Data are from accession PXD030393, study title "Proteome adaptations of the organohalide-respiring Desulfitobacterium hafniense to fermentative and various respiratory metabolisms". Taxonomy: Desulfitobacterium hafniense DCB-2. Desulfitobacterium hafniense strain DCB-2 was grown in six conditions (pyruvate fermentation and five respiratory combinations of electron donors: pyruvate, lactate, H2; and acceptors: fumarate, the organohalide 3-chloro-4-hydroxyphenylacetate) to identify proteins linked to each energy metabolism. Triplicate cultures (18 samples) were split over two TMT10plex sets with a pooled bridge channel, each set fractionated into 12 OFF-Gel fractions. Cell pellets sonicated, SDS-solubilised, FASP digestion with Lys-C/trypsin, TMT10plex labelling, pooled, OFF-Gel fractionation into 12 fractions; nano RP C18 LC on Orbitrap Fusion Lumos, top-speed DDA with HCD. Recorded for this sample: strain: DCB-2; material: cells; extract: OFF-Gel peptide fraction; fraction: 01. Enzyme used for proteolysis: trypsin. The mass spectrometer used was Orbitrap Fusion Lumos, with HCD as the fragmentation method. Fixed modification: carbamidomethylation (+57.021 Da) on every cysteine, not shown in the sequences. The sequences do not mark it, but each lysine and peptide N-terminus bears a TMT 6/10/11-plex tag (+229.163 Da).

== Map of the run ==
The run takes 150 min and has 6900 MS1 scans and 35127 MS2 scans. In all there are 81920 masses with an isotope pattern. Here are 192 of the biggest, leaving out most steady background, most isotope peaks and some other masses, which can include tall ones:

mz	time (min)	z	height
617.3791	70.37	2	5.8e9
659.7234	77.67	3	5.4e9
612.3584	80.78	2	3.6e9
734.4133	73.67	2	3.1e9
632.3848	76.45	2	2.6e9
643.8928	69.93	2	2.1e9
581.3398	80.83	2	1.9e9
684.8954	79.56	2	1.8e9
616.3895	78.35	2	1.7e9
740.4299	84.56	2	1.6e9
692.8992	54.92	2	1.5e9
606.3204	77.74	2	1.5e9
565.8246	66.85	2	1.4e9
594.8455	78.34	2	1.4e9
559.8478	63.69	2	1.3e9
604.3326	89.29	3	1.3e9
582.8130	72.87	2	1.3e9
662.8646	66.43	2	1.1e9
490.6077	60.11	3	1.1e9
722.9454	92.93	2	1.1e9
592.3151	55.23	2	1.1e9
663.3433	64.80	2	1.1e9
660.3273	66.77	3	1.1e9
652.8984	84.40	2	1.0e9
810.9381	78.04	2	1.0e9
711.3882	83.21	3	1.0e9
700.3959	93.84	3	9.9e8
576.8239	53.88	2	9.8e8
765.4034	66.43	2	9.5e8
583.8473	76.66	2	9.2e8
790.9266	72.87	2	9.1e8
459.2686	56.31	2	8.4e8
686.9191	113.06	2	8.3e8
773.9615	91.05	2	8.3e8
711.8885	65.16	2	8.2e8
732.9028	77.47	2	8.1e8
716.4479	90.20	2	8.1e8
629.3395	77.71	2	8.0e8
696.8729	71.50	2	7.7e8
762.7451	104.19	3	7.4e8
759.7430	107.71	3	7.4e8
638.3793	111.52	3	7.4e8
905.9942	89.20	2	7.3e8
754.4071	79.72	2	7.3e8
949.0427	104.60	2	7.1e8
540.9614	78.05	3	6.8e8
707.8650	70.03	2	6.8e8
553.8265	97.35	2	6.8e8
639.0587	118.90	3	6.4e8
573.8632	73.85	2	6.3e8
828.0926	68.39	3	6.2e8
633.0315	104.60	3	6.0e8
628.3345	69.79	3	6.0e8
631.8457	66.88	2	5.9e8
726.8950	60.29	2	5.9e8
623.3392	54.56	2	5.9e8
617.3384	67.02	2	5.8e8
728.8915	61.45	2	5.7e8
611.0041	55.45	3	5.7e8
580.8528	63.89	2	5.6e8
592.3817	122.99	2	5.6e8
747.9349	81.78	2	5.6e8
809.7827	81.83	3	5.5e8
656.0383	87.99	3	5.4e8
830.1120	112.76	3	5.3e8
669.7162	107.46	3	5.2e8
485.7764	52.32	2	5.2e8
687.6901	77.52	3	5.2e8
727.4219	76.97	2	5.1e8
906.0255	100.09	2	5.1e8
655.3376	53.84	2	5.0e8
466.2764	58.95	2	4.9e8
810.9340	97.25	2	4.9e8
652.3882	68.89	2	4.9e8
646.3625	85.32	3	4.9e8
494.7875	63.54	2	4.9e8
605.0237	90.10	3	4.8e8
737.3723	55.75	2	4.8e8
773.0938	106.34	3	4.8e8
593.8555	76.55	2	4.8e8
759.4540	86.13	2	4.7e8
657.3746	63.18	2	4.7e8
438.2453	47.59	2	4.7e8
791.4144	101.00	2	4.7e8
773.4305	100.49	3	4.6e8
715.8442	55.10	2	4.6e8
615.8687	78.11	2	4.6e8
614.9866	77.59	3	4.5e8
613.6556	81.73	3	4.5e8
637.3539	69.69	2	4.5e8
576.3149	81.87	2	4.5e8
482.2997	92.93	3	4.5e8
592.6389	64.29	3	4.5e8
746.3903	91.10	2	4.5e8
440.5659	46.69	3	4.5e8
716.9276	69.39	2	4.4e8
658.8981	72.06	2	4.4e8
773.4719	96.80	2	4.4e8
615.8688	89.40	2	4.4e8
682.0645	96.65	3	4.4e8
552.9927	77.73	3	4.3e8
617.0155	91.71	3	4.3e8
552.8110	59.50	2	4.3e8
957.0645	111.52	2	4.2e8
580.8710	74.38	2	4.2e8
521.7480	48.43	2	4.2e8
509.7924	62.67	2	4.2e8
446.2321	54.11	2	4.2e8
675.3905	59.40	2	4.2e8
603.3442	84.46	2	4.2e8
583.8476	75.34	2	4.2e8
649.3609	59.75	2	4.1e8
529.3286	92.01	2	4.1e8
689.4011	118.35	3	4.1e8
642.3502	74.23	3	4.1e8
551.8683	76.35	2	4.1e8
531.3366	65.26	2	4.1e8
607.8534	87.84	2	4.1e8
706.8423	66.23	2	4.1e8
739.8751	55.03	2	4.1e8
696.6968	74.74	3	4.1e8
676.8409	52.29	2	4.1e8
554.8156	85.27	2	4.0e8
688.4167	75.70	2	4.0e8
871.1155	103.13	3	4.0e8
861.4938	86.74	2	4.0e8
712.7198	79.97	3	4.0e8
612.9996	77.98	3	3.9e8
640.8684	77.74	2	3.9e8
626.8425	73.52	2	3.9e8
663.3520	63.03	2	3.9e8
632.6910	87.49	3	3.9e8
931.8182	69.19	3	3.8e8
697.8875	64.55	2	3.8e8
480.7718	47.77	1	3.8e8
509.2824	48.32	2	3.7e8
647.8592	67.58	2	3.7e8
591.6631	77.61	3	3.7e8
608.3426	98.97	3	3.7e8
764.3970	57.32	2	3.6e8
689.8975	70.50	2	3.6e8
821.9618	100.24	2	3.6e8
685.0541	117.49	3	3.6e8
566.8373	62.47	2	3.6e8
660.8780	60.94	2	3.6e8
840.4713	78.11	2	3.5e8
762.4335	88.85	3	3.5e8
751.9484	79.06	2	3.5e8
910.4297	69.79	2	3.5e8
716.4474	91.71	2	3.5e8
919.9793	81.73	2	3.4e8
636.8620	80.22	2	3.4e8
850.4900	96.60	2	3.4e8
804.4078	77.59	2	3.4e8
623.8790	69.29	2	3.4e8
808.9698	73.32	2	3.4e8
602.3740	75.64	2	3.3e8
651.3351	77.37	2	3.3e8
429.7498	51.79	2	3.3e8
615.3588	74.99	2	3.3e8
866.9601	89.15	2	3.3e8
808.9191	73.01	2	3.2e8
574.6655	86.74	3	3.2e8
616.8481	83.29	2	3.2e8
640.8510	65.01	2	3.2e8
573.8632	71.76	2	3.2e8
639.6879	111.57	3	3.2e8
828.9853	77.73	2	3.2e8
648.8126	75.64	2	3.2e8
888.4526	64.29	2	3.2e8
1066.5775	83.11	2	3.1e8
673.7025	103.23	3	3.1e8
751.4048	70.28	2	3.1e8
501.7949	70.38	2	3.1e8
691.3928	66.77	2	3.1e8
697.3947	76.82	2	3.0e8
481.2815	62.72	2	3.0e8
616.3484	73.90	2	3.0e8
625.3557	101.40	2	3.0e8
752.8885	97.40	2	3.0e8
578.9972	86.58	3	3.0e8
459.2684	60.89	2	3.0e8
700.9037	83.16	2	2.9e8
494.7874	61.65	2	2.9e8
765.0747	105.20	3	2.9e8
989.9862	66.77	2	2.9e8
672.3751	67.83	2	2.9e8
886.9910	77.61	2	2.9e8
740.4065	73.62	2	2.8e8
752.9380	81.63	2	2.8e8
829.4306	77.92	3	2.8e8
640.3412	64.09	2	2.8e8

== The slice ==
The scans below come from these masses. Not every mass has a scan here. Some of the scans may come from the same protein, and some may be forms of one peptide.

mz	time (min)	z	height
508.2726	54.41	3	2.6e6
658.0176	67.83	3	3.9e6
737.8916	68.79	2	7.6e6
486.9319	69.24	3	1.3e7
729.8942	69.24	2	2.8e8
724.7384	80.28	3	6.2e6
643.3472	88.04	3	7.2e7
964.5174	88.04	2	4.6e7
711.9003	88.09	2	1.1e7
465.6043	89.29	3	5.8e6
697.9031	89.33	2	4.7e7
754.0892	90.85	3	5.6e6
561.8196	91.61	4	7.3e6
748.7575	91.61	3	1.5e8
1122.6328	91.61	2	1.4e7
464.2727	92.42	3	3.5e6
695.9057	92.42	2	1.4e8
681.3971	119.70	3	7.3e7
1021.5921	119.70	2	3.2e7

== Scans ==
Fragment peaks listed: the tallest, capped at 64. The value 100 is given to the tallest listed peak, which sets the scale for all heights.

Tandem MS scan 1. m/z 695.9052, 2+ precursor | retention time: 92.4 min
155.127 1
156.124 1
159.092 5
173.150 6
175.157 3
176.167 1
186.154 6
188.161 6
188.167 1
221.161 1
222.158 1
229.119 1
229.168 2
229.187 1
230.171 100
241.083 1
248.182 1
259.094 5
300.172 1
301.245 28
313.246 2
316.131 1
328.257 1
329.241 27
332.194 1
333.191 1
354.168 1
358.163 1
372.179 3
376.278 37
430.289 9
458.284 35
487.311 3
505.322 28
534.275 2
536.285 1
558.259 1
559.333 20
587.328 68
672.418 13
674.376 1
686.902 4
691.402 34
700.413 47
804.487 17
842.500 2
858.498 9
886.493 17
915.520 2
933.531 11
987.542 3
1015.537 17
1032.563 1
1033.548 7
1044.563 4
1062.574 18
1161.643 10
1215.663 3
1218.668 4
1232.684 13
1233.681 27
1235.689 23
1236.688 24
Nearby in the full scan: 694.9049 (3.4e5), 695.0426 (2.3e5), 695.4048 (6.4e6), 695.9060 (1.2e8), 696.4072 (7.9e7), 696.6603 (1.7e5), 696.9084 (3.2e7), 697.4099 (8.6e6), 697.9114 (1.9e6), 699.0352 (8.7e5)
Fragment matches:
m/z 376.278: y1 +K
m/z 505.322: y2 +E
m/z 691.402: y3 +W
m/z 804.487: y4 +L
m/z 933.531: y5 +E
m/z 1062.574: y6 +E
m/z 329.241: b1 +V
m/z 458.284: b2 +E
m/z 587.328: b3 +E
m/z 700.413: b4 +L
m/z 886.493: b5 +W
m/z 1015.537: b6 +E
m/z 487.311: y2-H2O
m/z 674.376: y3-NH3
m/z 915.520: y5-H2O
m/z 1044.563: y6-H2O
m/z 301.245: a1
m/z 430.289: a2
m/z 559.333: a3
m/z 672.418: a4
m/z 858.498: a5
m/z 987.542: a6
m/z 686.902: precursor-H2O 2+
m/z 241.083: internal-EE-H2O
m/z 259.094: internal-EE
m/z 300.172: internal-LW
m/z 316.131: internal-WE
m/z 354.168: internal-EEL-H2O
m/z 372.179: internal-EEL
m/z 558.259: internal-EELW
m/z 159.092: imm. W
m/z 230.171: whole tag
Sequence: VEELWEK [99%]

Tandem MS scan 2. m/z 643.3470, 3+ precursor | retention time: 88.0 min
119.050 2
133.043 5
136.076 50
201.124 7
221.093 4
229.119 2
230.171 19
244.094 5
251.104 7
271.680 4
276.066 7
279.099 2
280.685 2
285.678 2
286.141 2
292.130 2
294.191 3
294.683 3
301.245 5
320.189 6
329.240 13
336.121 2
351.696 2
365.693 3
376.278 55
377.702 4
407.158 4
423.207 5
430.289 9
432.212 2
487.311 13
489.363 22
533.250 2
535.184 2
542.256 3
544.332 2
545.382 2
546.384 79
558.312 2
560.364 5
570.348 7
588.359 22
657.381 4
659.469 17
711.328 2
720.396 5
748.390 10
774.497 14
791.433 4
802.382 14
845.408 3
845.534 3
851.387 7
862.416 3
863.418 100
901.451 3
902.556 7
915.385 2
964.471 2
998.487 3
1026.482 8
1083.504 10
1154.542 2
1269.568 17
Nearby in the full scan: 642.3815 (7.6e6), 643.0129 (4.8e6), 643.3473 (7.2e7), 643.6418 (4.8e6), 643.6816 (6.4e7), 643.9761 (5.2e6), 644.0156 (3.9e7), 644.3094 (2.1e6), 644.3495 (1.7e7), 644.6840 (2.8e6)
Fragment matches:
m/z 376.278: y1 +K
m/z 489.363: y2 +I
m/z 546.384: y3 +G
m/z 659.469: y4 +L
m/z 774.497: y5 +D
m/z 845.534: y6 +A
m/z 902.556: y7 +G
m/z 329.240: b1 +V
m/z 430.289: b2 +T
m/z 487.311: b3 +G
m/z 588.359: b4 +T
m/z 748.390: b5 +C
m/z 863.418: b6 +D
m/z 1026.482: b7 +Y
m/z 1083.504: b8 +G
m/z 1154.542: b9 +A
m/z 1269.568: b10 +D
m/z 570.348: b4-H2O
m/z 845.408: b6-H2O
m/z 301.245: a1
m/z 560.364: a4
m/z 720.396: a5
m/z 998.487: a7
m/z 201.124: internal-DL-CO
m/z 221.093: internal-YG
m/z 229.119: internal-DL
m/z 244.094: internal-GAD
m/z 251.104: internal-DY-CO
m/z 276.066: internal-CD
m/z 279.099: internal-DY
m/z 286.141: internal-DLG
m/z 292.130: internal-YGA
m/z 336.121: internal-DYG
m/z 407.158: internal-DYGA
m/z 133.043: imm. C(cam)
m/z 136.076: imm. Y
m/z 230.171: whole tag
Sequence: VTGTCDYGADLGIK [99%]
Likely co-fragmented peptide: AEGAEDVIGM[+15.9949]FCQTR, charge 3, m/z 643.64; its peaks: b4 558.312, y5 711.328, b6 802.382, b7 901.451, y7 915.385

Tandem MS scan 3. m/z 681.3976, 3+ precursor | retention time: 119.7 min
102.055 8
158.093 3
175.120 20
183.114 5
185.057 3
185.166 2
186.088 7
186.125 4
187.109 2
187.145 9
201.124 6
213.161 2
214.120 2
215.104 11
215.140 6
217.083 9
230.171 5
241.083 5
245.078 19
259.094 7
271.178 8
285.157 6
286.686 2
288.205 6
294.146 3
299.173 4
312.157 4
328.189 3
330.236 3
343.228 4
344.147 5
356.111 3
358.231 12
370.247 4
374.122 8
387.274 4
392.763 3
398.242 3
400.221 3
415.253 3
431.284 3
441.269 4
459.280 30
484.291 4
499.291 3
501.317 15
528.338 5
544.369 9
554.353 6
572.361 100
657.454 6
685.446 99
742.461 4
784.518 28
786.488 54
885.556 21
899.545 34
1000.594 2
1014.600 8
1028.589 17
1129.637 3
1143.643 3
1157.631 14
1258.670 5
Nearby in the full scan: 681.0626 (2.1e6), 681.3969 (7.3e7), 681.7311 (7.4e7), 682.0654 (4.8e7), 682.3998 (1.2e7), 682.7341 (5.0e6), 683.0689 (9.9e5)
Fragment matches:
m/z 175.120: y1 +R
m/z 288.205: y2 +L
m/z 387.274: y3 +V
m/z 501.317: y4 +N
m/z 786.488: y7 +TLA
m/z 885.556: y8 +V
m/z 1014.600: y9 +E
m/z 1143.643: y10 +E
m/z 1258.670: y11 +D
m/z 358.231: b1 +Q
m/z 459.280: b2 +T
m/z 572.361: b3 +L
m/z 685.446: b4 +I
m/z 784.518: b5 +V
m/z 899.545: b6 +D
m/z 1028.589: b7 +E
m/z 1157.631: b8 +E
m/z 158.093: y1-NH3
m/z 271.178: y2-NH3
m/z 370.247: y3-NH3
m/z 484.291: y4-NH3
m/z 499.291: y9-NH3 2+
m/z 441.269: b2-H2O
m/z 554.353: b3-H2O
m/z 330.236: a1
m/z 431.284: a2
m/z 544.369: a3
m/z 657.454: a4
m/z 1000.594: a7
m/z 1129.637: a8
m/z 183.114: internal-VT-H2O
m/z 185.166: internal-IV-CO
m/z 186.088: internal-AN
m/z 186.125: internal-NV-CO
m/z 187.109: internal-VD-CO
m/z 187.145: internal-TL-CO
m/z 201.124: internal-VT
m/z 213.161: internal-IV
m/z 214.120: internal-NV
m/z 215.104: internal-VD
m/z 215.140: internal-TL
m/z 217.083: internal-DE-CO
m/z 241.083: internal-EE-H2O
m/z 245.078: internal-DE
m/z 259.094: internal-EE
m/z 285.157: internal-ANV
m/z 299.173: internal-LAN
m/z 328.189: internal-IVD
m/z 344.147: internal-VDE
m/z 356.111: internal-DEE-H2O
m/z 374.122: internal-DEE
m/z 398.242: internal-LANV
m/z 400.221: internal-TLAN
m/z 102.055: imm. E
m/z 230.171: whole tag
Sequence: QTLIVDEEVTLANVLR [85%]; else QTLIVDEEVTALNVLR [10%]
Two adjacent residues could be the other way round.

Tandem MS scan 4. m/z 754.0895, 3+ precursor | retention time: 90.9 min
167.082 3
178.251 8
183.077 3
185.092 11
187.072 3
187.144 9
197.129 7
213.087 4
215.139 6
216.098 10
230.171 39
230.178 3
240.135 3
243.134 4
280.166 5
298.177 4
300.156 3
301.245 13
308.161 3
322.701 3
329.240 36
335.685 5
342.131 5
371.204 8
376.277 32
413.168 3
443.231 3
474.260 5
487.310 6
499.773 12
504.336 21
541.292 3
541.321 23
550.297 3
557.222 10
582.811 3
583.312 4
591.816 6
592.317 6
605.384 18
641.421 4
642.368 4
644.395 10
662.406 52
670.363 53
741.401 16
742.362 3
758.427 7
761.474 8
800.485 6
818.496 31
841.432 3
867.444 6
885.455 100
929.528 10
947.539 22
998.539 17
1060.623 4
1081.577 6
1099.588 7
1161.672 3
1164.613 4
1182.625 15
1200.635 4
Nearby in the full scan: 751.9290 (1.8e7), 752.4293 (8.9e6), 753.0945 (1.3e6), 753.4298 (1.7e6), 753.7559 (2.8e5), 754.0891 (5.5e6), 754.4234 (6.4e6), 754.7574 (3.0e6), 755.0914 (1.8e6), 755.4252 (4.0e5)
Fragment matches: nothing assigned
Sequence: unidentified

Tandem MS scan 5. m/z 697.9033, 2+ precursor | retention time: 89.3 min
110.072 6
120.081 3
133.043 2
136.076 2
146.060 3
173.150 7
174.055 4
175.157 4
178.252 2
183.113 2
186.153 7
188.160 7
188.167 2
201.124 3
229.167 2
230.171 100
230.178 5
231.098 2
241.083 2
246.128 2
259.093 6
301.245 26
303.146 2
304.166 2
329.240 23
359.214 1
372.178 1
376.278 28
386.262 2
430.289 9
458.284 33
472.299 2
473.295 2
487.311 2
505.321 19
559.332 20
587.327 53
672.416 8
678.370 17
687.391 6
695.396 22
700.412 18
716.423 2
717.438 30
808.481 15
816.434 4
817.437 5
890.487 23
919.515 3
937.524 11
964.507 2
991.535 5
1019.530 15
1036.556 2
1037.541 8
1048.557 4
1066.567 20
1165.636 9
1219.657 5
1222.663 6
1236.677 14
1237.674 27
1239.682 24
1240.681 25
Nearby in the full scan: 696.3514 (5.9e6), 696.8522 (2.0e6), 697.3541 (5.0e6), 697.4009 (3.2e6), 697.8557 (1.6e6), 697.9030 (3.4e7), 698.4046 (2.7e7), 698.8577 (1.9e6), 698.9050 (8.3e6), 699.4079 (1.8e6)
Relative to scan 1, the neutral mass is about 4.00 Da heavier. The peaks in common include scan 1's b1, b2, b3, b4, y1 and y2. Moved by the same mass: that scan's b5 to 890.487, b6 to 1019.530, y3 to 695.396, y4 to 808.481, y5 to 937.524.
Fragment matches:
m/z 376.278: y1 +K
m/z 505.321: y2 +E
m/z 695.396: y3 +W[+3.9949]
m/z 808.481: y4 +L
m/z 937.524: y5 +E
m/z 1066.567: y6 +E
m/z 329.240: b1 +V
m/z 458.284: b2 +E
m/z 587.327: b3 +E
m/z 700.412: b4 +L
m/z 890.487: b5 +W[+3.9949]
m/z 1019.530: b6 +E
m/z 487.311: y2-H2O
m/z 678.370: y3-NH3
m/z 919.515: y5-H2O
m/z 1048.557: y6-H2O
m/z 301.245: a1
m/z 430.289: a2
m/z 559.332: a3
m/z 672.416: a4
m/z 991.535: a6
m/z 231.098: internal-EE-CO
m/z 241.083: internal-EE-H2O
m/z 259.093: internal-EE
m/z 304.166: internal-LW[+3.9949]
m/z 372.178: internal-EEL
m/z 230.171: whole tag
Sequence: VEELW[+3.9949]EK [90%]

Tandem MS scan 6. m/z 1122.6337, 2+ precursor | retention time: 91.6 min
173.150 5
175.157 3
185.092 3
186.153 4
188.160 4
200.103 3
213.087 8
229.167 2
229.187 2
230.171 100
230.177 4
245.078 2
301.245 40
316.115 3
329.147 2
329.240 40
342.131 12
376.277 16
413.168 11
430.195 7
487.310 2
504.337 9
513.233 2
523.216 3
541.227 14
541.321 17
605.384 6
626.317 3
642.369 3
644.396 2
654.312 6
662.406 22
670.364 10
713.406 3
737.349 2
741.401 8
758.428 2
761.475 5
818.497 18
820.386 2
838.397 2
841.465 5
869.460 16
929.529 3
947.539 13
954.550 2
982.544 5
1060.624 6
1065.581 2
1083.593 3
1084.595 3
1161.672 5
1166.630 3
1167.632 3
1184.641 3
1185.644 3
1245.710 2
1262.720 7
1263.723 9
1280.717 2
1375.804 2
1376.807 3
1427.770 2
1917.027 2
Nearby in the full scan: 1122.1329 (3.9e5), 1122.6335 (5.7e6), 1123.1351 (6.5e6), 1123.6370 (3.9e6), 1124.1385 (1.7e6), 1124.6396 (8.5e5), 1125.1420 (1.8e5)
Fragment matches:
m/z 376.277: y1 +K
m/z 504.337: y2 +Q
m/z 605.384: y3 +T
m/z 662.406: y4 +G
m/z 761.475: y5 +V
m/z 818.497: y6 +G
m/z 947.539: y7 +E
m/z 1060.624: y8 +I
m/z 1161.672: y9 +T
m/z 1262.720: y10 +T
m/z 1375.804: y11 +I
m/z 329.240: b1 +V
m/z 541.321: b3 +PD
m/z 670.364: b4 +E
m/z 741.401: b5 +A
m/z 869.460: b6 +Q
m/z 982.544: b7 +I
m/z 1083.593: b8 +T
m/z 1184.641: b9 +T
m/z 487.310: y2-NH3
m/z 644.396: y4-H2O
m/z 929.529: y7-H2O
m/z 1065.581: b8-H2O
m/z 1166.630: b9-H2O
m/z 301.245: a1
m/z 642.369: a4
m/z 713.406: a5
m/z 841.465: a6
m/z 954.550: a7
m/z 185.092: internal-PD-CO
m/z 200.103: internal-AQ
m/z 213.087: internal-PD
m/z 245.078: internal-DE
m/z 316.115: internal-DEA
m/z 329.147: internal-EAQ
m/z 342.131: internal-PDE
m/z 413.168: internal-PDEA
m/z 541.227: internal-PDEAQ
m/z 654.312: internal-PDEAQI
m/z 230.171: whole tag
m/z 1084.595: b8 iso1
m/z 1167.632: b9-H2O iso1
m/z 1185.644: b9 iso1
m/z 1263.723: y10 iso1
m/z 1376.807: y11 iso1
Sequence: VPDEAQITTIEGVGTQK [99%]

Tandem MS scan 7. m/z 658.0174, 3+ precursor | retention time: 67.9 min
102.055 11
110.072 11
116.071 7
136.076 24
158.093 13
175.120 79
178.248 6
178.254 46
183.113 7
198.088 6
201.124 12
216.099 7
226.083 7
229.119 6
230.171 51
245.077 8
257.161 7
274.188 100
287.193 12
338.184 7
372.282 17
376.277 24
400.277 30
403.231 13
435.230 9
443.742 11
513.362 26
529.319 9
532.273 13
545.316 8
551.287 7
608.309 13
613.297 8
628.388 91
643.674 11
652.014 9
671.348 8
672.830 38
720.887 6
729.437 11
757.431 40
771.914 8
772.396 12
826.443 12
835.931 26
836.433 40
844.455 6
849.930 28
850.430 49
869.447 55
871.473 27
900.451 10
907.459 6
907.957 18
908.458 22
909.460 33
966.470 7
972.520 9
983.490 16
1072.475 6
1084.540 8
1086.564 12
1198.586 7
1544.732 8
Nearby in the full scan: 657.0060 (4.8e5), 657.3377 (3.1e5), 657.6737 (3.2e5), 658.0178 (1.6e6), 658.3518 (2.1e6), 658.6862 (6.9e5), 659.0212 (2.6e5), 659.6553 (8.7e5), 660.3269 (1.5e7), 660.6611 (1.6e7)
Fragment matches:
m/z 175.120: y1 +R
m/z 274.188: y2 +V
m/z 403.231: y3 +E
m/z 532.273: y4 +E
m/z 443.742: y7 2+ +PTR
m/z 551.287: y9 2+ +TN
m/z 608.309: y10 2+ +N
m/z 672.830: y11 2+ +E
m/z 287.193: b1 +G
m/z 400.277: b2 +L
m/z 513.362: b3 +L
m/z 628.388: b4 +D
m/z 757.431: b5 +E
m/z 871.473: b6 +N
m/z 972.520: b7 +T
m/z 1086.564: b8 +N
m/z 720.887: b11 2+ +PTR
m/z 849.930: b13 2+ +EE
m/z 158.093: y1-NH3
m/z 257.161: y2-NH3
m/z 671.348: y5-NH3
m/z 772.396: y6-NH3
m/z 869.447: y7-NH3
m/z 435.230: y7-NH3 2+
m/z 983.490: y8-NH3
m/z 1084.540: y9-NH3
m/z 1198.586: y10-NH3
m/z 372.282: a2
m/z 729.437: a5
m/z 652.014: precursor-H2O 3+
m/z 198.088: internal-NT-H2O
m/z 201.124: internal-LD-CO
m/z 216.099: internal-NT
m/z 229.119: internal-LD
m/z 245.077: internal-DE
m/z 613.297: internal-PTREE
m/z 102.055: imm. E
m/z 230.171: whole tag
m/z 850.430: b13 2+ iso1
Sequence: GLLDENTNPTREEVR [99%]

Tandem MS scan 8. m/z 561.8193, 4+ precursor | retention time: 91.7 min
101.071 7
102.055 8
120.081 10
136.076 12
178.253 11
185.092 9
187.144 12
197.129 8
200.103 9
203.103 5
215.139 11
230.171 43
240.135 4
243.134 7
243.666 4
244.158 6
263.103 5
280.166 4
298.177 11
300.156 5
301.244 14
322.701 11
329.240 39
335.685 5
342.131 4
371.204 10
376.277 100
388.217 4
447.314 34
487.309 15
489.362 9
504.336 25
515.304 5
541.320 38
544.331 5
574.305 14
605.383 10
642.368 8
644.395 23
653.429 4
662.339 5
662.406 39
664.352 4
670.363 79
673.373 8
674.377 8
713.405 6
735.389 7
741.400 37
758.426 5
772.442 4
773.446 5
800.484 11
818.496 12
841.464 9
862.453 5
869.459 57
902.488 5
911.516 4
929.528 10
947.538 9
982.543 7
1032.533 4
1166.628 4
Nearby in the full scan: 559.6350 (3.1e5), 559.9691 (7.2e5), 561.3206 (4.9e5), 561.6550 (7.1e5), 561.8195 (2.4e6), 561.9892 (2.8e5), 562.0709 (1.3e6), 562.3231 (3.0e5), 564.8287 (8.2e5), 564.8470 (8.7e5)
Same neutral mass as scan 6, at another charge and at about the same time. Shared peaks include that scan's b6, b7, y1, y2, y3, y4, y6 and y7.
Fragment matches:
m/z 376.277: y1 +K
m/z 504.336: y2 +Q
m/z 605.383: y3 +T
m/z 662.406: y4 +G
m/z 818.496: y6 +GV
m/z 947.538: y7 +E
m/z 329.240: b1 +V
m/z 541.320: b3 +PD
m/z 670.363: b4 +E
m/z 741.400: b5 +A
m/z 869.459: b6 +Q
m/z 982.543: b7 +I
m/z 487.309: y2-NH3
m/z 244.158: y2-NH3 2+
m/z 644.395: y4-H2O
m/z 322.701: y4-H2O 2+
m/z 800.484: y6-H2O
m/z 929.528: y7-H2O
m/z 1166.628: b9-H2O
m/z 301.244: a1
m/z 642.368: a4
m/z 713.405: a5
m/z 841.464: a6
m/z 185.092: internal-TT-H2O
m/z 187.144: internal-IT-CO
m/z 197.129: internal-IT-H2O
m/z 200.103: internal-AQ
m/z 203.103: internal-TT
m/z 215.139: internal-IT
m/z 243.134: internal-IE
m/z 300.156: internal-IEG
m/z 342.131: internal-PDE
m/z 101.071: imm. Q
m/z 102.055: imm. E
m/z 230.171: whole tag
Sequence: VPDEAQITTIEGVGTQK [99%]

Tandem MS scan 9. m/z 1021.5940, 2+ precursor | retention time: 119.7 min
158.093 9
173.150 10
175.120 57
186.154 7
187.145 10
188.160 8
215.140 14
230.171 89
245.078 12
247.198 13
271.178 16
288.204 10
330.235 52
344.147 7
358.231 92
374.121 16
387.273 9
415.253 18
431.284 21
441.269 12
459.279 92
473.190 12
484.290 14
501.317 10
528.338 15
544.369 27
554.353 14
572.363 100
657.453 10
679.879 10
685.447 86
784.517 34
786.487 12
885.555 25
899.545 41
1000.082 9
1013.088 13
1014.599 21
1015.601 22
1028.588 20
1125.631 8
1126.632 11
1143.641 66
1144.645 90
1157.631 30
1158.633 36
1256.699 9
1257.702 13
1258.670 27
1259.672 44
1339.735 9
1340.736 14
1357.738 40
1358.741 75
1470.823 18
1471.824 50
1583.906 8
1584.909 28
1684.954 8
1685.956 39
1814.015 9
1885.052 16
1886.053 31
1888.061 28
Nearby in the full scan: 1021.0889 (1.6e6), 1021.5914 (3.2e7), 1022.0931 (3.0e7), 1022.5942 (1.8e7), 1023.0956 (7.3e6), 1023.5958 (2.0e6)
Same neutral mass as scan 3, at another charge and at about the same time. Recurring here: that scan's y2, y3, y4, y7, y8, y9, y10 and y11.
Fragment matches:
m/z 175.120: y1 +R
m/z 288.204: y2 +L
m/z 387.273: y3 +V
m/z 501.317: y4 +N
m/z 786.487: y7 +TLA
m/z 885.555: y8 +V
m/z 1014.599: y9 +E
m/z 1143.641: y10 +E
m/z 1258.670: y11 +D
m/z 1583.906: y14 +LIV
m/z 1684.954: y15 +T
m/z 358.231: b1 +Q
m/z 459.279: b2 +T
m/z 572.363: b3 +L
m/z 685.447: b4 +I
m/z 784.517: b5 +V
m/z 899.545: b6 +D
m/z 1028.588: b7 +E
m/z 1157.631: b8 +E
m/z 1256.699: b9 +V
m/z 1357.738: b10 +T
m/z 1470.823: b11 +L
m/z 158.093: y1-NH3
m/z 271.178: y2-NH3
m/z 484.290: y4-NH3
m/z 1125.631: y10-H2O
m/z 441.269: b2-H2O
m/z 554.353: b3-H2O
m/z 1339.735: b10-H2O
m/z 330.235: a1
m/z 431.284: a2
m/z 544.369: a3
m/z 657.453: a4
m/z 1013.088: precursor-NH3 2+
m/z 187.145: internal-TL-CO
m/z 215.140: internal-TL
m/z 245.078: internal-DE
m/z 344.147: internal-VDE
m/z 374.121: internal-DEE
m/z 473.190: internal-VDEE
m/z 230.171: whole tag
m/z 1015.601: y9 iso1
m/z 1144.645: y10 iso1
m/z 1158.633: b8 iso1
m/z 1257.702: b9 iso1
m/z 1340.736: b10-H2O iso1
Sequence: QTLIVDEEVTLANVLR [99%]

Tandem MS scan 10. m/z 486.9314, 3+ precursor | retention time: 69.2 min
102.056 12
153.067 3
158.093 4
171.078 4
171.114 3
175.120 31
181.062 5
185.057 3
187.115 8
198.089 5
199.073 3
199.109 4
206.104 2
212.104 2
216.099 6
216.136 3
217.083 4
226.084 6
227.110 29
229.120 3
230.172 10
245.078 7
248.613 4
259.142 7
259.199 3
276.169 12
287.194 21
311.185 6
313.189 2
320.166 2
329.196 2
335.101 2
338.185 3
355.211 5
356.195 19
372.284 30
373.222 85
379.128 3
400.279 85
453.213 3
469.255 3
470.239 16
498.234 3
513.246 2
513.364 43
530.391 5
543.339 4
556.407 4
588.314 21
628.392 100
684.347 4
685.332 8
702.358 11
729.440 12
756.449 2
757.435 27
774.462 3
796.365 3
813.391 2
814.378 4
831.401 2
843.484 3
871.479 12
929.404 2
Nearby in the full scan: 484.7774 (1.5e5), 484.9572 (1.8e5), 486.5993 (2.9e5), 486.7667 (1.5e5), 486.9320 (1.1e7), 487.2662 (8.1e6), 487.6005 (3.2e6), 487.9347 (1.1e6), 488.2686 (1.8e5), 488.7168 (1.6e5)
Relative to scan 7, this peptide measures about 513.26 Da lighter. Shared peaks include that scan's b1, b2, b3, b4, b5, b6 and y1. Shifted by that mass, divided by the ion's charge: that scan's y7 2+ to 187.115 (y3 2+ here).
Fragment matches:
m/z 175.120: y1 +R
m/z 276.169: y2 +T
m/z 373.222: y3 +P
m/z 187.115: y3 2+
m/z 588.314: y5 +TN
m/z 702.358: y6 +N
m/z 831.401: y7 +E
m/z 287.194: b1 +G
m/z 400.279: b2 +L
m/z 513.364: b3 +L
m/z 628.392: b4 +D
m/z 757.435: b5 +E
m/z 871.479: b6 +N
m/z 158.093: y1-NH3
m/z 259.142: y2-NH3
m/z 355.211: y3-H2O
m/z 356.195: y3-NH3
m/z 469.255: y4-H2O
m/z 470.239: y4-NH3
m/z 684.347: y6-H2O
m/z 685.332: y6-NH3
m/z 813.391: y7-H2O
m/z 814.378: y7-NH3
m/z 929.404: y8-NH3
m/z 259.199: a1
m/z 372.284: a2
m/z 729.440: a5
m/z 843.484: a6
m/z 171.114: internal-PT-CO
m/z 198.089: internal-NT-H2O
m/z 199.109: internal-PT
m/z 212.104: internal-NP
m/z 216.099: internal-NT
m/z 217.083: internal-DE-CO
m/z 229.120: internal-LD
m/z 245.078: internal-DE
m/z 102.056: imm. E
m/z 230.172: whole tag
Sequence: GLLDENTNPTR [99%]

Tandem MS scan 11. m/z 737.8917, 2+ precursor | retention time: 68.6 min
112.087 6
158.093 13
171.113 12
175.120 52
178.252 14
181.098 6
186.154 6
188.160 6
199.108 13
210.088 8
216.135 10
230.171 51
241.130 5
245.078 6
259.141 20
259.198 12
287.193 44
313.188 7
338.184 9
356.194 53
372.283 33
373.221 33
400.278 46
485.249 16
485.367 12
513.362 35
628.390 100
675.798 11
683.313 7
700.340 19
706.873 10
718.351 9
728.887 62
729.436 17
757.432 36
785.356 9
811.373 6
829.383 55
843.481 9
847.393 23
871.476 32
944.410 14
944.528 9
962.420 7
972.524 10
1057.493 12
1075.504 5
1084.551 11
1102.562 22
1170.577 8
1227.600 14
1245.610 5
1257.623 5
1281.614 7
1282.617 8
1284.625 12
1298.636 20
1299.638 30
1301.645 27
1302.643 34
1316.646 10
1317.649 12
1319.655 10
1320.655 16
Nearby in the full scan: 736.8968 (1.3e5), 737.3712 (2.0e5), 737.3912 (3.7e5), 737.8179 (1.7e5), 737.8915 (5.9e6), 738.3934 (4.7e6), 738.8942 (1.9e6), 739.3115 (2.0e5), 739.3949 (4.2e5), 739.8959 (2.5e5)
Fragment matches: nothing assigned
Sequence: unknown

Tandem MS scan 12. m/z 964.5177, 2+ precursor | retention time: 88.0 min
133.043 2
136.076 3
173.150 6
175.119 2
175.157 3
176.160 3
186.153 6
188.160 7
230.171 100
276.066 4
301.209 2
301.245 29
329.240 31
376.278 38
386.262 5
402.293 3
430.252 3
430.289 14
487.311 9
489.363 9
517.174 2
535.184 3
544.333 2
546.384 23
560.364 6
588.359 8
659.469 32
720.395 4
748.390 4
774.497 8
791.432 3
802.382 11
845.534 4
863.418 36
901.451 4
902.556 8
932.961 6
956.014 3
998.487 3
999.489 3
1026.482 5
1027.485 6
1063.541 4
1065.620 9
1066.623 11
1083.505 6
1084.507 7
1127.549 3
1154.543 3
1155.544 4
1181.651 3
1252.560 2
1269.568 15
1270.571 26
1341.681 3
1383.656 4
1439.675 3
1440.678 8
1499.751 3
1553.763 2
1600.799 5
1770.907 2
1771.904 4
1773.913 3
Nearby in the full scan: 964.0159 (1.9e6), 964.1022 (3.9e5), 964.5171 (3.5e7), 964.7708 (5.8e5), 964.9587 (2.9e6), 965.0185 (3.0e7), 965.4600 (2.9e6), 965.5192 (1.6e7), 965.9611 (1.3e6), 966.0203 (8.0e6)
Same neutral mass as scan 2, at another charge and at about the same time. The peaks in common include scan 2's b10, y1, y2, y3, y4, y5, y6 and y7.
Fragment matches:
m/z 376.278: y1 +K
m/z 489.363: y2 +I
m/z 546.384: y3 +G
m/z 659.469: y4 +L
m/z 774.497: y5 +D
m/z 845.534: y6 +A
m/z 902.556: y7 +G
m/z 1065.620: y8 +Y
m/z 329.240: b1 +V
m/z 430.289: b2 +T
m/z 487.311: b3 +G
m/z 588.359: b4 +T
m/z 748.390: b5 +C
m/z 863.418: b6 +D
m/z 1026.482: b7 +Y
m/z 1083.505: b8 +G
m/z 1154.543: b9 +A
m/z 1269.568: b10 +D
m/z 1439.675: b12 +LG
m/z 301.245: a1
m/z 402.293: a2
m/z 560.364: a4
m/z 720.395: a5
m/z 998.487: a7
m/z 956.014: precursor-NH3 2+
m/z 276.066: internal-CD
m/z 133.043: imm. C(cam)
m/z 136.076: imm. Y
m/z 230.171: whole tag
m/z 999.489: a7 iso1
m/z 1027.485: b7 iso1
m/z 1066.623: y8 iso1
m/z 1084.507: b8 iso1
m/z 1155.544: b9 iso1
Sequence: VTGTCDYGADLGIK [99%]

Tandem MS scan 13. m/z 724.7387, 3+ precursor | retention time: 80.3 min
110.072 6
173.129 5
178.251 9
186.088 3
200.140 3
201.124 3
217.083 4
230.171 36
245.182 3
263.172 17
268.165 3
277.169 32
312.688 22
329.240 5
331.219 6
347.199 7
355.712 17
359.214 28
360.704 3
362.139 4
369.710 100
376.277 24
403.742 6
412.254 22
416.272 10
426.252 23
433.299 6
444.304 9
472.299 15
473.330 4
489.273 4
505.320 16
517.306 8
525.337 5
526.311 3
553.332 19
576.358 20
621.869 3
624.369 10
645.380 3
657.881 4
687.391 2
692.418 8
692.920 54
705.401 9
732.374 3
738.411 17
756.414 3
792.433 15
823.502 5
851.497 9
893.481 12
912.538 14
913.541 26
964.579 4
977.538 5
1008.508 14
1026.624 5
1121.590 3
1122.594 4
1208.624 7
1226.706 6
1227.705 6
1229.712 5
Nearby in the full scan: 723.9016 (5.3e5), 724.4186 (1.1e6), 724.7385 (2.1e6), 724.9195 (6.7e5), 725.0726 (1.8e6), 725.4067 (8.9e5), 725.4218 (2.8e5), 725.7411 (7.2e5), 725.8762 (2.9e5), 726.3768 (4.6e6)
Fragment matches:
m/z 376.277: y1 +K
m/z 505.320: y2 +E
m/z 576.358: y3 +A
m/z 705.401: y4 +E
m/z 792.433: y5 +S
m/z 893.481: y6 +T
m/z 1008.508: y7 +D
m/z 1121.590: y8 +I
m/z 1208.624: y9 +S
m/z 329.240: b1 +V
m/z 416.272: b2 +S
m/z 553.332: b3 +H
m/z 277.169: b3 2+
m/z 624.369: b4 +A
m/z 312.688: b4 2+
m/z 738.411: b5 +N
m/z 369.710: b5 2+
m/z 851.497: b6 +I
m/z 426.252: b6 2+
m/z 964.579: b7 +L
m/z 526.311: b8 2+ +S
m/z 687.391: y4-H2O
m/z 268.165: b3-H2O 2+
m/z 360.704: b5-H2O 2+
m/z 517.306: b8-H2O 2+
m/z 525.337: a3
m/z 823.502: a6
m/z 173.129: internal-LS-CO
m/z 186.088: internal-AN
m/z 201.124: internal-LS
m/z 217.083: internal-DT
m/z 412.254: internal-ANIL
m/z 110.072: imm. H
m/z 230.171: whole tag
m/z 1122.594: y8 iso1
Sequence: VSHANILSIDTSEAEK [99%]

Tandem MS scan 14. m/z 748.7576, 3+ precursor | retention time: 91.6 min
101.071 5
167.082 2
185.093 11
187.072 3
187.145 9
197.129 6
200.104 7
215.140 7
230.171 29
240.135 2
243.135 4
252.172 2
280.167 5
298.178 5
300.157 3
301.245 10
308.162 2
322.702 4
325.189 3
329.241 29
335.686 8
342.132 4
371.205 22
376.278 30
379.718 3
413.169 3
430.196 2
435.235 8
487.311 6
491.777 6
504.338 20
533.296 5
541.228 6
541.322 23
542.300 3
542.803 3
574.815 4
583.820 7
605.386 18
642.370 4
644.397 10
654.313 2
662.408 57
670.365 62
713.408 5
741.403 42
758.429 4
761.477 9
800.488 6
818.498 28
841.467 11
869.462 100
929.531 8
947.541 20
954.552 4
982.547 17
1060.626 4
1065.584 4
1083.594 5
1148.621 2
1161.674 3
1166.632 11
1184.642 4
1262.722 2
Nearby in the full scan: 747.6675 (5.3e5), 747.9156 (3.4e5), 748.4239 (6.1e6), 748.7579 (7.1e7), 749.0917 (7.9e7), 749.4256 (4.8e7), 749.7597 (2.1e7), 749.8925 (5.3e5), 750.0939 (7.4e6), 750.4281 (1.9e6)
The same neutral mass as scan 6, at another charge and at about the same time. Shared peaks include that scan's y3, y4, y5, y6, y7, y8, y9 and y10.
Fragment matches:
m/z 376.278: y1 +K
m/z 504.338: y2 +Q
m/z 605.386: y3 +T
m/z 662.408: y4 +G
m/z 761.477: y5 +V
m/z 818.498: y6 +G
m/z 947.541: y7 +E
m/z 1060.626: y8 +I
m/z 1161.674: y9 +T
m/z 1262.722: y10 +T
m/z 329.241: b1 +V
m/z 541.322: b3 +PD
m/z 670.365: b4 +E
m/z 741.403: b5 +A
m/z 869.462: b6 +Q
m/z 982.547: b7 +I
m/z 1083.594: b8 +T
m/z 1184.642: b9 +T
m/z 487.311: y2-NH3
m/z 644.397: y4-H2O
m/z 322.702: y4-H2O 2+
m/z 800.488: y6-H2O
m/z 929.531: y7-H2O
m/z 1065.584: b8-H2O
m/z 1166.632: b9-H2O
m/z 301.245: a1
m/z 642.370: a4
m/z 713.408: a5
m/z 841.467: a6
m/z 954.552: a7
m/z 187.072: internal-EG
m/z 187.145: internal-IT-CO
m/z 197.129: internal-IT-H2O
m/z 200.104: internal-AQ
m/z 215.140: internal-IT
m/z 243.135: internal-IE
m/z 300.157: internal-IEG
m/z 342.132: internal-PDE
m/z 413.169: internal-PDEA
m/z 541.228: internal-PDEAQ
m/z 654.313: internal-PDEAQI
m/z 101.071: imm. Q
m/z 230.171: whole tag
Sequence: VPDEAQITTIEGVGTQK [99%]

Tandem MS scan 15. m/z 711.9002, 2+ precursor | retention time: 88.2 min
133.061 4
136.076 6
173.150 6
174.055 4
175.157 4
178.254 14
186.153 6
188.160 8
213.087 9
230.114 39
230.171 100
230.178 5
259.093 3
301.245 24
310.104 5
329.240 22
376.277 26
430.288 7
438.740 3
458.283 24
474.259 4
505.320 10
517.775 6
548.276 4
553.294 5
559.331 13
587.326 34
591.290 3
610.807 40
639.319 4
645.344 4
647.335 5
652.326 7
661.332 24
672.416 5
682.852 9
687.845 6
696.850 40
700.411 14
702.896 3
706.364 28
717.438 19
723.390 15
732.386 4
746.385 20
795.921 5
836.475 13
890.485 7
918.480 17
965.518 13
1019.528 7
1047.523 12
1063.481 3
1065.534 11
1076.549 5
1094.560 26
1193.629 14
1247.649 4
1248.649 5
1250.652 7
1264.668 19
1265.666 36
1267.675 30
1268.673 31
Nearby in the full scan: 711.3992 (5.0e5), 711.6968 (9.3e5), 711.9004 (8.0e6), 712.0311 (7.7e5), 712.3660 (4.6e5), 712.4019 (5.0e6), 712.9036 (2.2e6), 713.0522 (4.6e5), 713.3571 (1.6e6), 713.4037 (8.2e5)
Against scan 1, the neutral mass is about 31.99 Da heavier. The peaks in common include scan 1's b1, b2, b3, b4, y1 and y2. Shifted by that mass: scan 1's b5 to 918.480, b6 to 1047.523, y3 to 723.390, y4 to 836.475, y5 to 965.518.
Fragment matches:
m/z 376.277: y1 +K
m/z 505.320: y2 +E
m/z 723.390: y3 +W[+31.9898]
m/z 836.475: y4 +L
m/z 965.518: y5 +E
m/z 1094.560: y6 +E
m/z 329.240: b1 +V
m/z 458.283: b2 +E
m/z 587.326: b3 +E
m/z 700.411: b4 +L
m/z 918.480: b5 +W[+31.9898]
m/z 1047.523: b6 +E
m/z 706.364: y3-NH3
m/z 474.259: y5-H2O 2+
m/z 1076.549: y6-H2O
m/z 301.245: a1
m/z 430.288: a2
m/z 559.331: a3
m/z 672.416: a4
m/z 890.485: a5
m/z 1019.528: a6
m/z 702.896: precursor-H2O 2+
m/z 230.171: whole tag
Sequence: VEELW[+31.9898]EK [90%]

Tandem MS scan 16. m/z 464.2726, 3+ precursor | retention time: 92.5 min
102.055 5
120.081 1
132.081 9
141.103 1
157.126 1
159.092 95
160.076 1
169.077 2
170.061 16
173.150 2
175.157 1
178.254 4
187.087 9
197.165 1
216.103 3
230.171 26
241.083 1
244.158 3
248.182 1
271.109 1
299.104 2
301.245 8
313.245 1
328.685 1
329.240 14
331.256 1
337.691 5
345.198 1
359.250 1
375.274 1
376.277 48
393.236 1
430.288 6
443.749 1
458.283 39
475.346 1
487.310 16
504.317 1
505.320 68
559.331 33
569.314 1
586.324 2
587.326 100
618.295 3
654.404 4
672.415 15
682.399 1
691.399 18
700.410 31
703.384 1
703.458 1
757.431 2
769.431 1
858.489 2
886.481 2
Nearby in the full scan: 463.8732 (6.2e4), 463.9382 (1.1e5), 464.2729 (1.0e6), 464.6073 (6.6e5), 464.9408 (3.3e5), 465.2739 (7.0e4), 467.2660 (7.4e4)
Same neutral mass as scan 1, in a different charge state and at about the same time. Shared peaks include that scan's b1, b2, b3, b4, y1, y2 and y3.
Fragment matches:
m/z 376.277: y1 +K
m/z 505.320: y2 +E
m/z 691.399: y3 +W
m/z 329.240: b1 +V
m/z 458.283: b2 +E
m/z 587.326: b3 +E
m/z 700.410: b4 +L
m/z 359.250: y1-NH3
m/z 487.310: y2-H2O
m/z 244.158: y2-H2O 2+
m/z 337.691: y3-NH3 2+
m/z 569.314: b3-H2O
m/z 682.399: b4-H2O
m/z 301.245: a1
m/z 430.288: a2
m/z 559.331: a3
m/z 672.415: a4
m/z 102.055: imm. E
m/z 159.092: imm. W
m/z 230.171: whole tag
Sequence: VEELWEK [99%]

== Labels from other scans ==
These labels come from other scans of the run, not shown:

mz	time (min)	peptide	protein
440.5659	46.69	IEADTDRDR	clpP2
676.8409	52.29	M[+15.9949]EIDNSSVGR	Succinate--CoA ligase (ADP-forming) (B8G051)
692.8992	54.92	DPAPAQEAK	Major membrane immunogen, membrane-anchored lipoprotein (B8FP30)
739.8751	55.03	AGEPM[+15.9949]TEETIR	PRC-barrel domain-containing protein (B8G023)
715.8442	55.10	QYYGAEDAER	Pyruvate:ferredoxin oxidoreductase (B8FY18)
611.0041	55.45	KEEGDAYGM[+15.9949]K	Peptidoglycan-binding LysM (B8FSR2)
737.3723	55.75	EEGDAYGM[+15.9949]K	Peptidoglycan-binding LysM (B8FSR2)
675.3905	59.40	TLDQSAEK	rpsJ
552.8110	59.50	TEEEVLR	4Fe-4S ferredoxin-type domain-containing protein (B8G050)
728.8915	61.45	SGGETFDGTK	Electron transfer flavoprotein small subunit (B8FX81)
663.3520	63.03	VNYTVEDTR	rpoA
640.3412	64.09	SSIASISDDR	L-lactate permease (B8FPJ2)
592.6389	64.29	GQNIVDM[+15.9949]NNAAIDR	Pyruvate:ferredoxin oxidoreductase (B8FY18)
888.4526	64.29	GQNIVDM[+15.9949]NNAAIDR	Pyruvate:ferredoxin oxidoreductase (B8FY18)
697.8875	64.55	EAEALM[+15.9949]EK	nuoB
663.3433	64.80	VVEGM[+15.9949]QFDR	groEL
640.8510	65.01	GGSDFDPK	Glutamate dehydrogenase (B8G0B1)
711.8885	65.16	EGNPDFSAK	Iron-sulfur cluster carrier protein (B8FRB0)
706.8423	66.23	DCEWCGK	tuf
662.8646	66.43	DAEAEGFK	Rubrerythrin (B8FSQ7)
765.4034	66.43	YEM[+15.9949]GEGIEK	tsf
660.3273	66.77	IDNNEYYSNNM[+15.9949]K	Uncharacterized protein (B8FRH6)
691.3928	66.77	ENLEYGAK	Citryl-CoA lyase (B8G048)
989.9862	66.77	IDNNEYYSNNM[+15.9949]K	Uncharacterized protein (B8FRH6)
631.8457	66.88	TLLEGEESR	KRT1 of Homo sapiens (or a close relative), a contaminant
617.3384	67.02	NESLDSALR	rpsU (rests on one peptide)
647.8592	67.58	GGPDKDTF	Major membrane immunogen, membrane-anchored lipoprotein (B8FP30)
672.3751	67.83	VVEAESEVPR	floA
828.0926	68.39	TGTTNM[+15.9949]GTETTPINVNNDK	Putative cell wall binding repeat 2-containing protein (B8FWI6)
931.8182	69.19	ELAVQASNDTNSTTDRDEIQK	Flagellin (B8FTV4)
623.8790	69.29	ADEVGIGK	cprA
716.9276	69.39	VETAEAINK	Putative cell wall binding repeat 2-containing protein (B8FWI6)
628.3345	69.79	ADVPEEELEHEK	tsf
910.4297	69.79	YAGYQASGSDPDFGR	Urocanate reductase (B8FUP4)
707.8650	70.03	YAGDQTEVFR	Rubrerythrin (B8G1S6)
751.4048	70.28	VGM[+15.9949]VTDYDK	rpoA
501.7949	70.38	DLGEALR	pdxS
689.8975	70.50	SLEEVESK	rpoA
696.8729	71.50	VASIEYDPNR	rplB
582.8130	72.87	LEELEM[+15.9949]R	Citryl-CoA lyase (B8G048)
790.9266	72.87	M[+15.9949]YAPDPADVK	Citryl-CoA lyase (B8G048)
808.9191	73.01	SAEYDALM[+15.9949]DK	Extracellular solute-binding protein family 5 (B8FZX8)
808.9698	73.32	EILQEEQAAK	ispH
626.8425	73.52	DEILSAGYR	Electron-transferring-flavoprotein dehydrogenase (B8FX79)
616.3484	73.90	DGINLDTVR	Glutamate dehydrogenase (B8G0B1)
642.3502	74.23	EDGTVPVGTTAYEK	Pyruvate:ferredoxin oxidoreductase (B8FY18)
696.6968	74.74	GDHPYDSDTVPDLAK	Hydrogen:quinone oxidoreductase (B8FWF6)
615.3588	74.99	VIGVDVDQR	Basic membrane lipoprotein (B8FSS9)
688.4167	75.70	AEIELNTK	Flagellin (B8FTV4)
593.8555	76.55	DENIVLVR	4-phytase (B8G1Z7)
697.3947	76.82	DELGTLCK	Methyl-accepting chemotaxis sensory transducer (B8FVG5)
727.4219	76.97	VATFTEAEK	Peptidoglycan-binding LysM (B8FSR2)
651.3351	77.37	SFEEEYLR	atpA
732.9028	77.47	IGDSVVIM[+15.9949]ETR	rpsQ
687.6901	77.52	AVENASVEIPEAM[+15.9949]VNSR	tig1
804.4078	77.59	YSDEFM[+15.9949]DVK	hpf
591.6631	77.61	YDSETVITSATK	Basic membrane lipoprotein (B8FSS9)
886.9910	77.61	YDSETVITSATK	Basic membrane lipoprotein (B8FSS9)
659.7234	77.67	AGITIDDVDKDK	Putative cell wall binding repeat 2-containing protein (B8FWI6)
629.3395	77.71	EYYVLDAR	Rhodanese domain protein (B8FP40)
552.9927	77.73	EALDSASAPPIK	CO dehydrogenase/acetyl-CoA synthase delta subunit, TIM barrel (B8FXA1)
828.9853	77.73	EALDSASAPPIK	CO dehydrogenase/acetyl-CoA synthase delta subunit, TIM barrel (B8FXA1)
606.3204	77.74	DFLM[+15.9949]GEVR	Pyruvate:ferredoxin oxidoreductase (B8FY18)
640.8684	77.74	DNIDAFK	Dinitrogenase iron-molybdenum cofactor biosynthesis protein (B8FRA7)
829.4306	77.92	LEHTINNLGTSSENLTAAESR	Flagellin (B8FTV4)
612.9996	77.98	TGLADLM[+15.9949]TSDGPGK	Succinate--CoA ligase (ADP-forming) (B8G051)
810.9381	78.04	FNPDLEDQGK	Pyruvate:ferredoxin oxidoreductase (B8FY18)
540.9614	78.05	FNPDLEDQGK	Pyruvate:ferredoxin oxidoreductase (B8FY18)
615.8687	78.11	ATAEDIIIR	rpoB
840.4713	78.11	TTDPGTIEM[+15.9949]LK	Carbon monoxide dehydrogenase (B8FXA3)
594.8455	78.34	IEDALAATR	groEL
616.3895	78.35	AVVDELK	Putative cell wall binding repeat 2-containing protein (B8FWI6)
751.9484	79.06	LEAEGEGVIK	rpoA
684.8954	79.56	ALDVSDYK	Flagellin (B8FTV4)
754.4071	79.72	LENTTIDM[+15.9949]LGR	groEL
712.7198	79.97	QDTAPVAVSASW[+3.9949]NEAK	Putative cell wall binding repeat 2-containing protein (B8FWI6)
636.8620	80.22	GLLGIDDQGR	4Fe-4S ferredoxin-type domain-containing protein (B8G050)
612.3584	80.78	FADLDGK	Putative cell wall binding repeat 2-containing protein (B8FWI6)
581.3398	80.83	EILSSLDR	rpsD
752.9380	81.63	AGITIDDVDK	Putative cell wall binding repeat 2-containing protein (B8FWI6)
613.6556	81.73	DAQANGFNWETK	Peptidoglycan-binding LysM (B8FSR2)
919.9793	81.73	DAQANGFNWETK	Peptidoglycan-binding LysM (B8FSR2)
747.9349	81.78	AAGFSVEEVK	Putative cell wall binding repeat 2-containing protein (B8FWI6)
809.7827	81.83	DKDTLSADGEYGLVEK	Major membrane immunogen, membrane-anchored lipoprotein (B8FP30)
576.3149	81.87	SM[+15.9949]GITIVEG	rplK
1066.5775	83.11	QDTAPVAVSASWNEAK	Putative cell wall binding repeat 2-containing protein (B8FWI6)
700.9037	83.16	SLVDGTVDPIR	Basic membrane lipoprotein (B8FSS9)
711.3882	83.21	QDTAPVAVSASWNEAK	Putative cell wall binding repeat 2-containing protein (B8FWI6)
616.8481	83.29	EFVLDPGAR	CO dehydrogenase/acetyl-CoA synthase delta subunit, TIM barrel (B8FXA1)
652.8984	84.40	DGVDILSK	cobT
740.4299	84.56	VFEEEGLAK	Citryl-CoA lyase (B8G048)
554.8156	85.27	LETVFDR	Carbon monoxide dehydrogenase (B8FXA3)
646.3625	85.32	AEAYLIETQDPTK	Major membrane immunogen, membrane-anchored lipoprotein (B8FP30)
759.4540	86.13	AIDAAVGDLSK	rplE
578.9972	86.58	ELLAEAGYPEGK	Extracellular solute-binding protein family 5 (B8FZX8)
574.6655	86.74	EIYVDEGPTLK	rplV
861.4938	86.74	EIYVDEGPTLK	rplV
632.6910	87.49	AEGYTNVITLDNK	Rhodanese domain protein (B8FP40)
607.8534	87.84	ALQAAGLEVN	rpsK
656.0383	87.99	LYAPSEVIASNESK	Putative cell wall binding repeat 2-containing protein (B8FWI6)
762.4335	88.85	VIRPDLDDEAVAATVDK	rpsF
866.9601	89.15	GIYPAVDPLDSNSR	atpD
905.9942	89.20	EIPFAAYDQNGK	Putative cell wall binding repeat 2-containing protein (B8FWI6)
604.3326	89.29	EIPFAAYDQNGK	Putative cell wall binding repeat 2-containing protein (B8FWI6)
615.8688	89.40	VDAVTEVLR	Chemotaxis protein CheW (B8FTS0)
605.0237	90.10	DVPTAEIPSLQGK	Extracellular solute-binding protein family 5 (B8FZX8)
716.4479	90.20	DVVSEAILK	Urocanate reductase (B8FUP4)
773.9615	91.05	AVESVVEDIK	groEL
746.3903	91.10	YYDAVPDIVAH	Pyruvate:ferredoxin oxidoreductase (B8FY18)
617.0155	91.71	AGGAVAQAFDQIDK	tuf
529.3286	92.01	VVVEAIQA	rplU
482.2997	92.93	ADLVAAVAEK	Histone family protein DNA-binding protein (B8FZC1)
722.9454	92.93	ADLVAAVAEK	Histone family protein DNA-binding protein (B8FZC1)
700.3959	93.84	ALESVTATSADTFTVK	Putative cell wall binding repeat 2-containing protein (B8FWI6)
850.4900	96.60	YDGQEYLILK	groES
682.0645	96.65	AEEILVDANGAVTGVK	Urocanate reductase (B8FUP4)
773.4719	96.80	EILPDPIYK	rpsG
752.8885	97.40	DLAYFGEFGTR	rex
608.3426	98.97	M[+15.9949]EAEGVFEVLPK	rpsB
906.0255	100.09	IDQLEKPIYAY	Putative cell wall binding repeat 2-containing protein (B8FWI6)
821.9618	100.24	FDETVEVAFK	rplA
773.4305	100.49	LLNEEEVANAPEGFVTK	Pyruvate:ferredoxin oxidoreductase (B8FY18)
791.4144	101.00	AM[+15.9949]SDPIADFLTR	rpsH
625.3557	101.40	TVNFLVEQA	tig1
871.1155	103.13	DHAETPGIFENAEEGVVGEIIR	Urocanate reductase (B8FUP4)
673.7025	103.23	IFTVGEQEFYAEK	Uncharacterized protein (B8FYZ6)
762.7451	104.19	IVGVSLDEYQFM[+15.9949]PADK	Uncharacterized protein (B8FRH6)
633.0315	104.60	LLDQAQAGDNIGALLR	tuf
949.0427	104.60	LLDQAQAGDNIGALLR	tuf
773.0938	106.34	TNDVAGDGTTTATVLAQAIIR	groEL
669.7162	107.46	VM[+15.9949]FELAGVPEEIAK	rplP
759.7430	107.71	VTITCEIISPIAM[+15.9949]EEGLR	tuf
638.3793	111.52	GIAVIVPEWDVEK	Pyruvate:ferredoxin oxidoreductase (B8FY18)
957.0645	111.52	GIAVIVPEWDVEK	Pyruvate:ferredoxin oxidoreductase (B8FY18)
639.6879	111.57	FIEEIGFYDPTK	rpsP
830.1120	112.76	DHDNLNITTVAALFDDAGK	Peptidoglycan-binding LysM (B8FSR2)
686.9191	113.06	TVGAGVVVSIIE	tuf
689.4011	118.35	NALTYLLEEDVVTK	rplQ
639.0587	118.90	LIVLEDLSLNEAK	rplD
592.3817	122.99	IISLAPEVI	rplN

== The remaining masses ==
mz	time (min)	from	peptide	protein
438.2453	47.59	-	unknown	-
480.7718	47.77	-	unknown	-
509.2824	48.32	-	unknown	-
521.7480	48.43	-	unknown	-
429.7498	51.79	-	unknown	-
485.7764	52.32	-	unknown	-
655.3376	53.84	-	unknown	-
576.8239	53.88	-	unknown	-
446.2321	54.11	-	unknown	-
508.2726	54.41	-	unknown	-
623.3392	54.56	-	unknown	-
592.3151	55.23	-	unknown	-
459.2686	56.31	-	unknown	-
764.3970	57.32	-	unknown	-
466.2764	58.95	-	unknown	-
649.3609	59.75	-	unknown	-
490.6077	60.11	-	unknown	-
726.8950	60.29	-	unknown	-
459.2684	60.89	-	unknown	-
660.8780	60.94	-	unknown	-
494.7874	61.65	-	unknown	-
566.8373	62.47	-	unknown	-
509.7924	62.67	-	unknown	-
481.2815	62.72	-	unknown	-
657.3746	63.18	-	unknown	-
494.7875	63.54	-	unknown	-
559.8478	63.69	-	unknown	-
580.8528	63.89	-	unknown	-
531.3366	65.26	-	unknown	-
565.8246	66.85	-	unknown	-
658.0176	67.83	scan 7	GLLDENTNPTREEVR	Aldehyde oxidase and xanthine dehydrogenase molybdopterin binding (B8G1B6)
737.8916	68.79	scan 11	unknown	-
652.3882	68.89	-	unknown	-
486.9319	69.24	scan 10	GLLDENTNPTR	Aldehyde oxidase and xanthine dehydrogenase molybdopterin binding (B8G1B6)
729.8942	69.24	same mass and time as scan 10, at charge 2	GLLDENTNPTR	Aldehyde oxidase and xanthine dehydrogenase molybdopterin binding (B8G1B6)
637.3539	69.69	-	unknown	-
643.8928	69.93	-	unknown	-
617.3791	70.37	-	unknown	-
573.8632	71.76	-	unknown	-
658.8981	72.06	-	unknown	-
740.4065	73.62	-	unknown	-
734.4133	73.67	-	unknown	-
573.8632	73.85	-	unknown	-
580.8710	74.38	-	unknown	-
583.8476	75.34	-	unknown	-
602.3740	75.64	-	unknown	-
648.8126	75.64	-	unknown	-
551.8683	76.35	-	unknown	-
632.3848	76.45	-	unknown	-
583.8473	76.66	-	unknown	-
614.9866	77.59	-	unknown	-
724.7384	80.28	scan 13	VSHANILSIDTSEAEK	Aldehyde oxidase and xanthine dehydrogenase molybdopterin binding (B8G1B6)
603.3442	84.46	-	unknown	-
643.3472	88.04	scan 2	VTGTCDYGADLGIK	Aldehyde oxidase and xanthine dehydrogenase molybdopterin binding (B8G1B6)
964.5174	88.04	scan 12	VTGTCDYGADLGIK	Aldehyde oxidase and xanthine dehydrogenase molybdopterin binding (B8G1B6)
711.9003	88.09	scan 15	VEELW[+31.9898]EK	Aldehyde oxidase and xanthine dehydrogenase molybdopterin binding (B8G1B6)
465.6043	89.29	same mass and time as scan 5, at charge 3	VEELW[+3.9949]EK	Aldehyde oxidase and xanthine dehydrogenase molybdopterin binding (B8G1B6)
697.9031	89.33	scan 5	VEELW[+3.9949]EK	Aldehyde oxidase and xanthine dehydrogenase molybdopterin binding (B8G1B6)
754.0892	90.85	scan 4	unknown	-
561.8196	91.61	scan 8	VPDEAQITTIEGVGTQK	Aldehyde oxidase and xanthine dehydrogenase molybdopterin binding (B8G1B6)
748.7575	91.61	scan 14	VPDEAQITTIEGVGTQK	Aldehyde oxidase and xanthine dehydrogenase molybdopterin binding (B8G1B6)
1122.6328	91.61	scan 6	VPDEAQITTIEGVGTQK	Aldehyde oxidase and xanthine dehydrogenase molybdopterin binding (B8G1B6)
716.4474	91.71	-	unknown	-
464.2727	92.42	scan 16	VEELWEK	Aldehyde oxidase and xanthine dehydrogenase molybdopterin binding (B8G1B6)
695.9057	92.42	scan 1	VEELWEK	Aldehyde oxidase and xanthine dehydrogenase molybdopterin binding (B8G1B6)
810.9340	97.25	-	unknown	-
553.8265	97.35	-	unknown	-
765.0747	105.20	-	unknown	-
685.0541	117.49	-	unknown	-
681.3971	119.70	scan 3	QTLIVDEEVTLANVLR	Aldehyde oxidase and xanthine dehydrogenase molybdopterin binding (B8G1B6)
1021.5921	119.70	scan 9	QTLIVDEEVTLANVLR	Aldehyde oxidase and xanthine dehydrogenase molybdopterin binding (B8G1B6)

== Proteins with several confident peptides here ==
- Scans 1, 2, 3, 5, 6, 7, 8, 9, 10, 12, 13, 14, 15 and 16: 7 peptides of Aldehyde oxidase and xanthine dehydrogenase molybdopterin binding (Dhaf_3146, B8G1B6). These scans cover residues 13-28, 67-83, 113-127, 162-168, 189-202 and 217-232 of its 910 residues.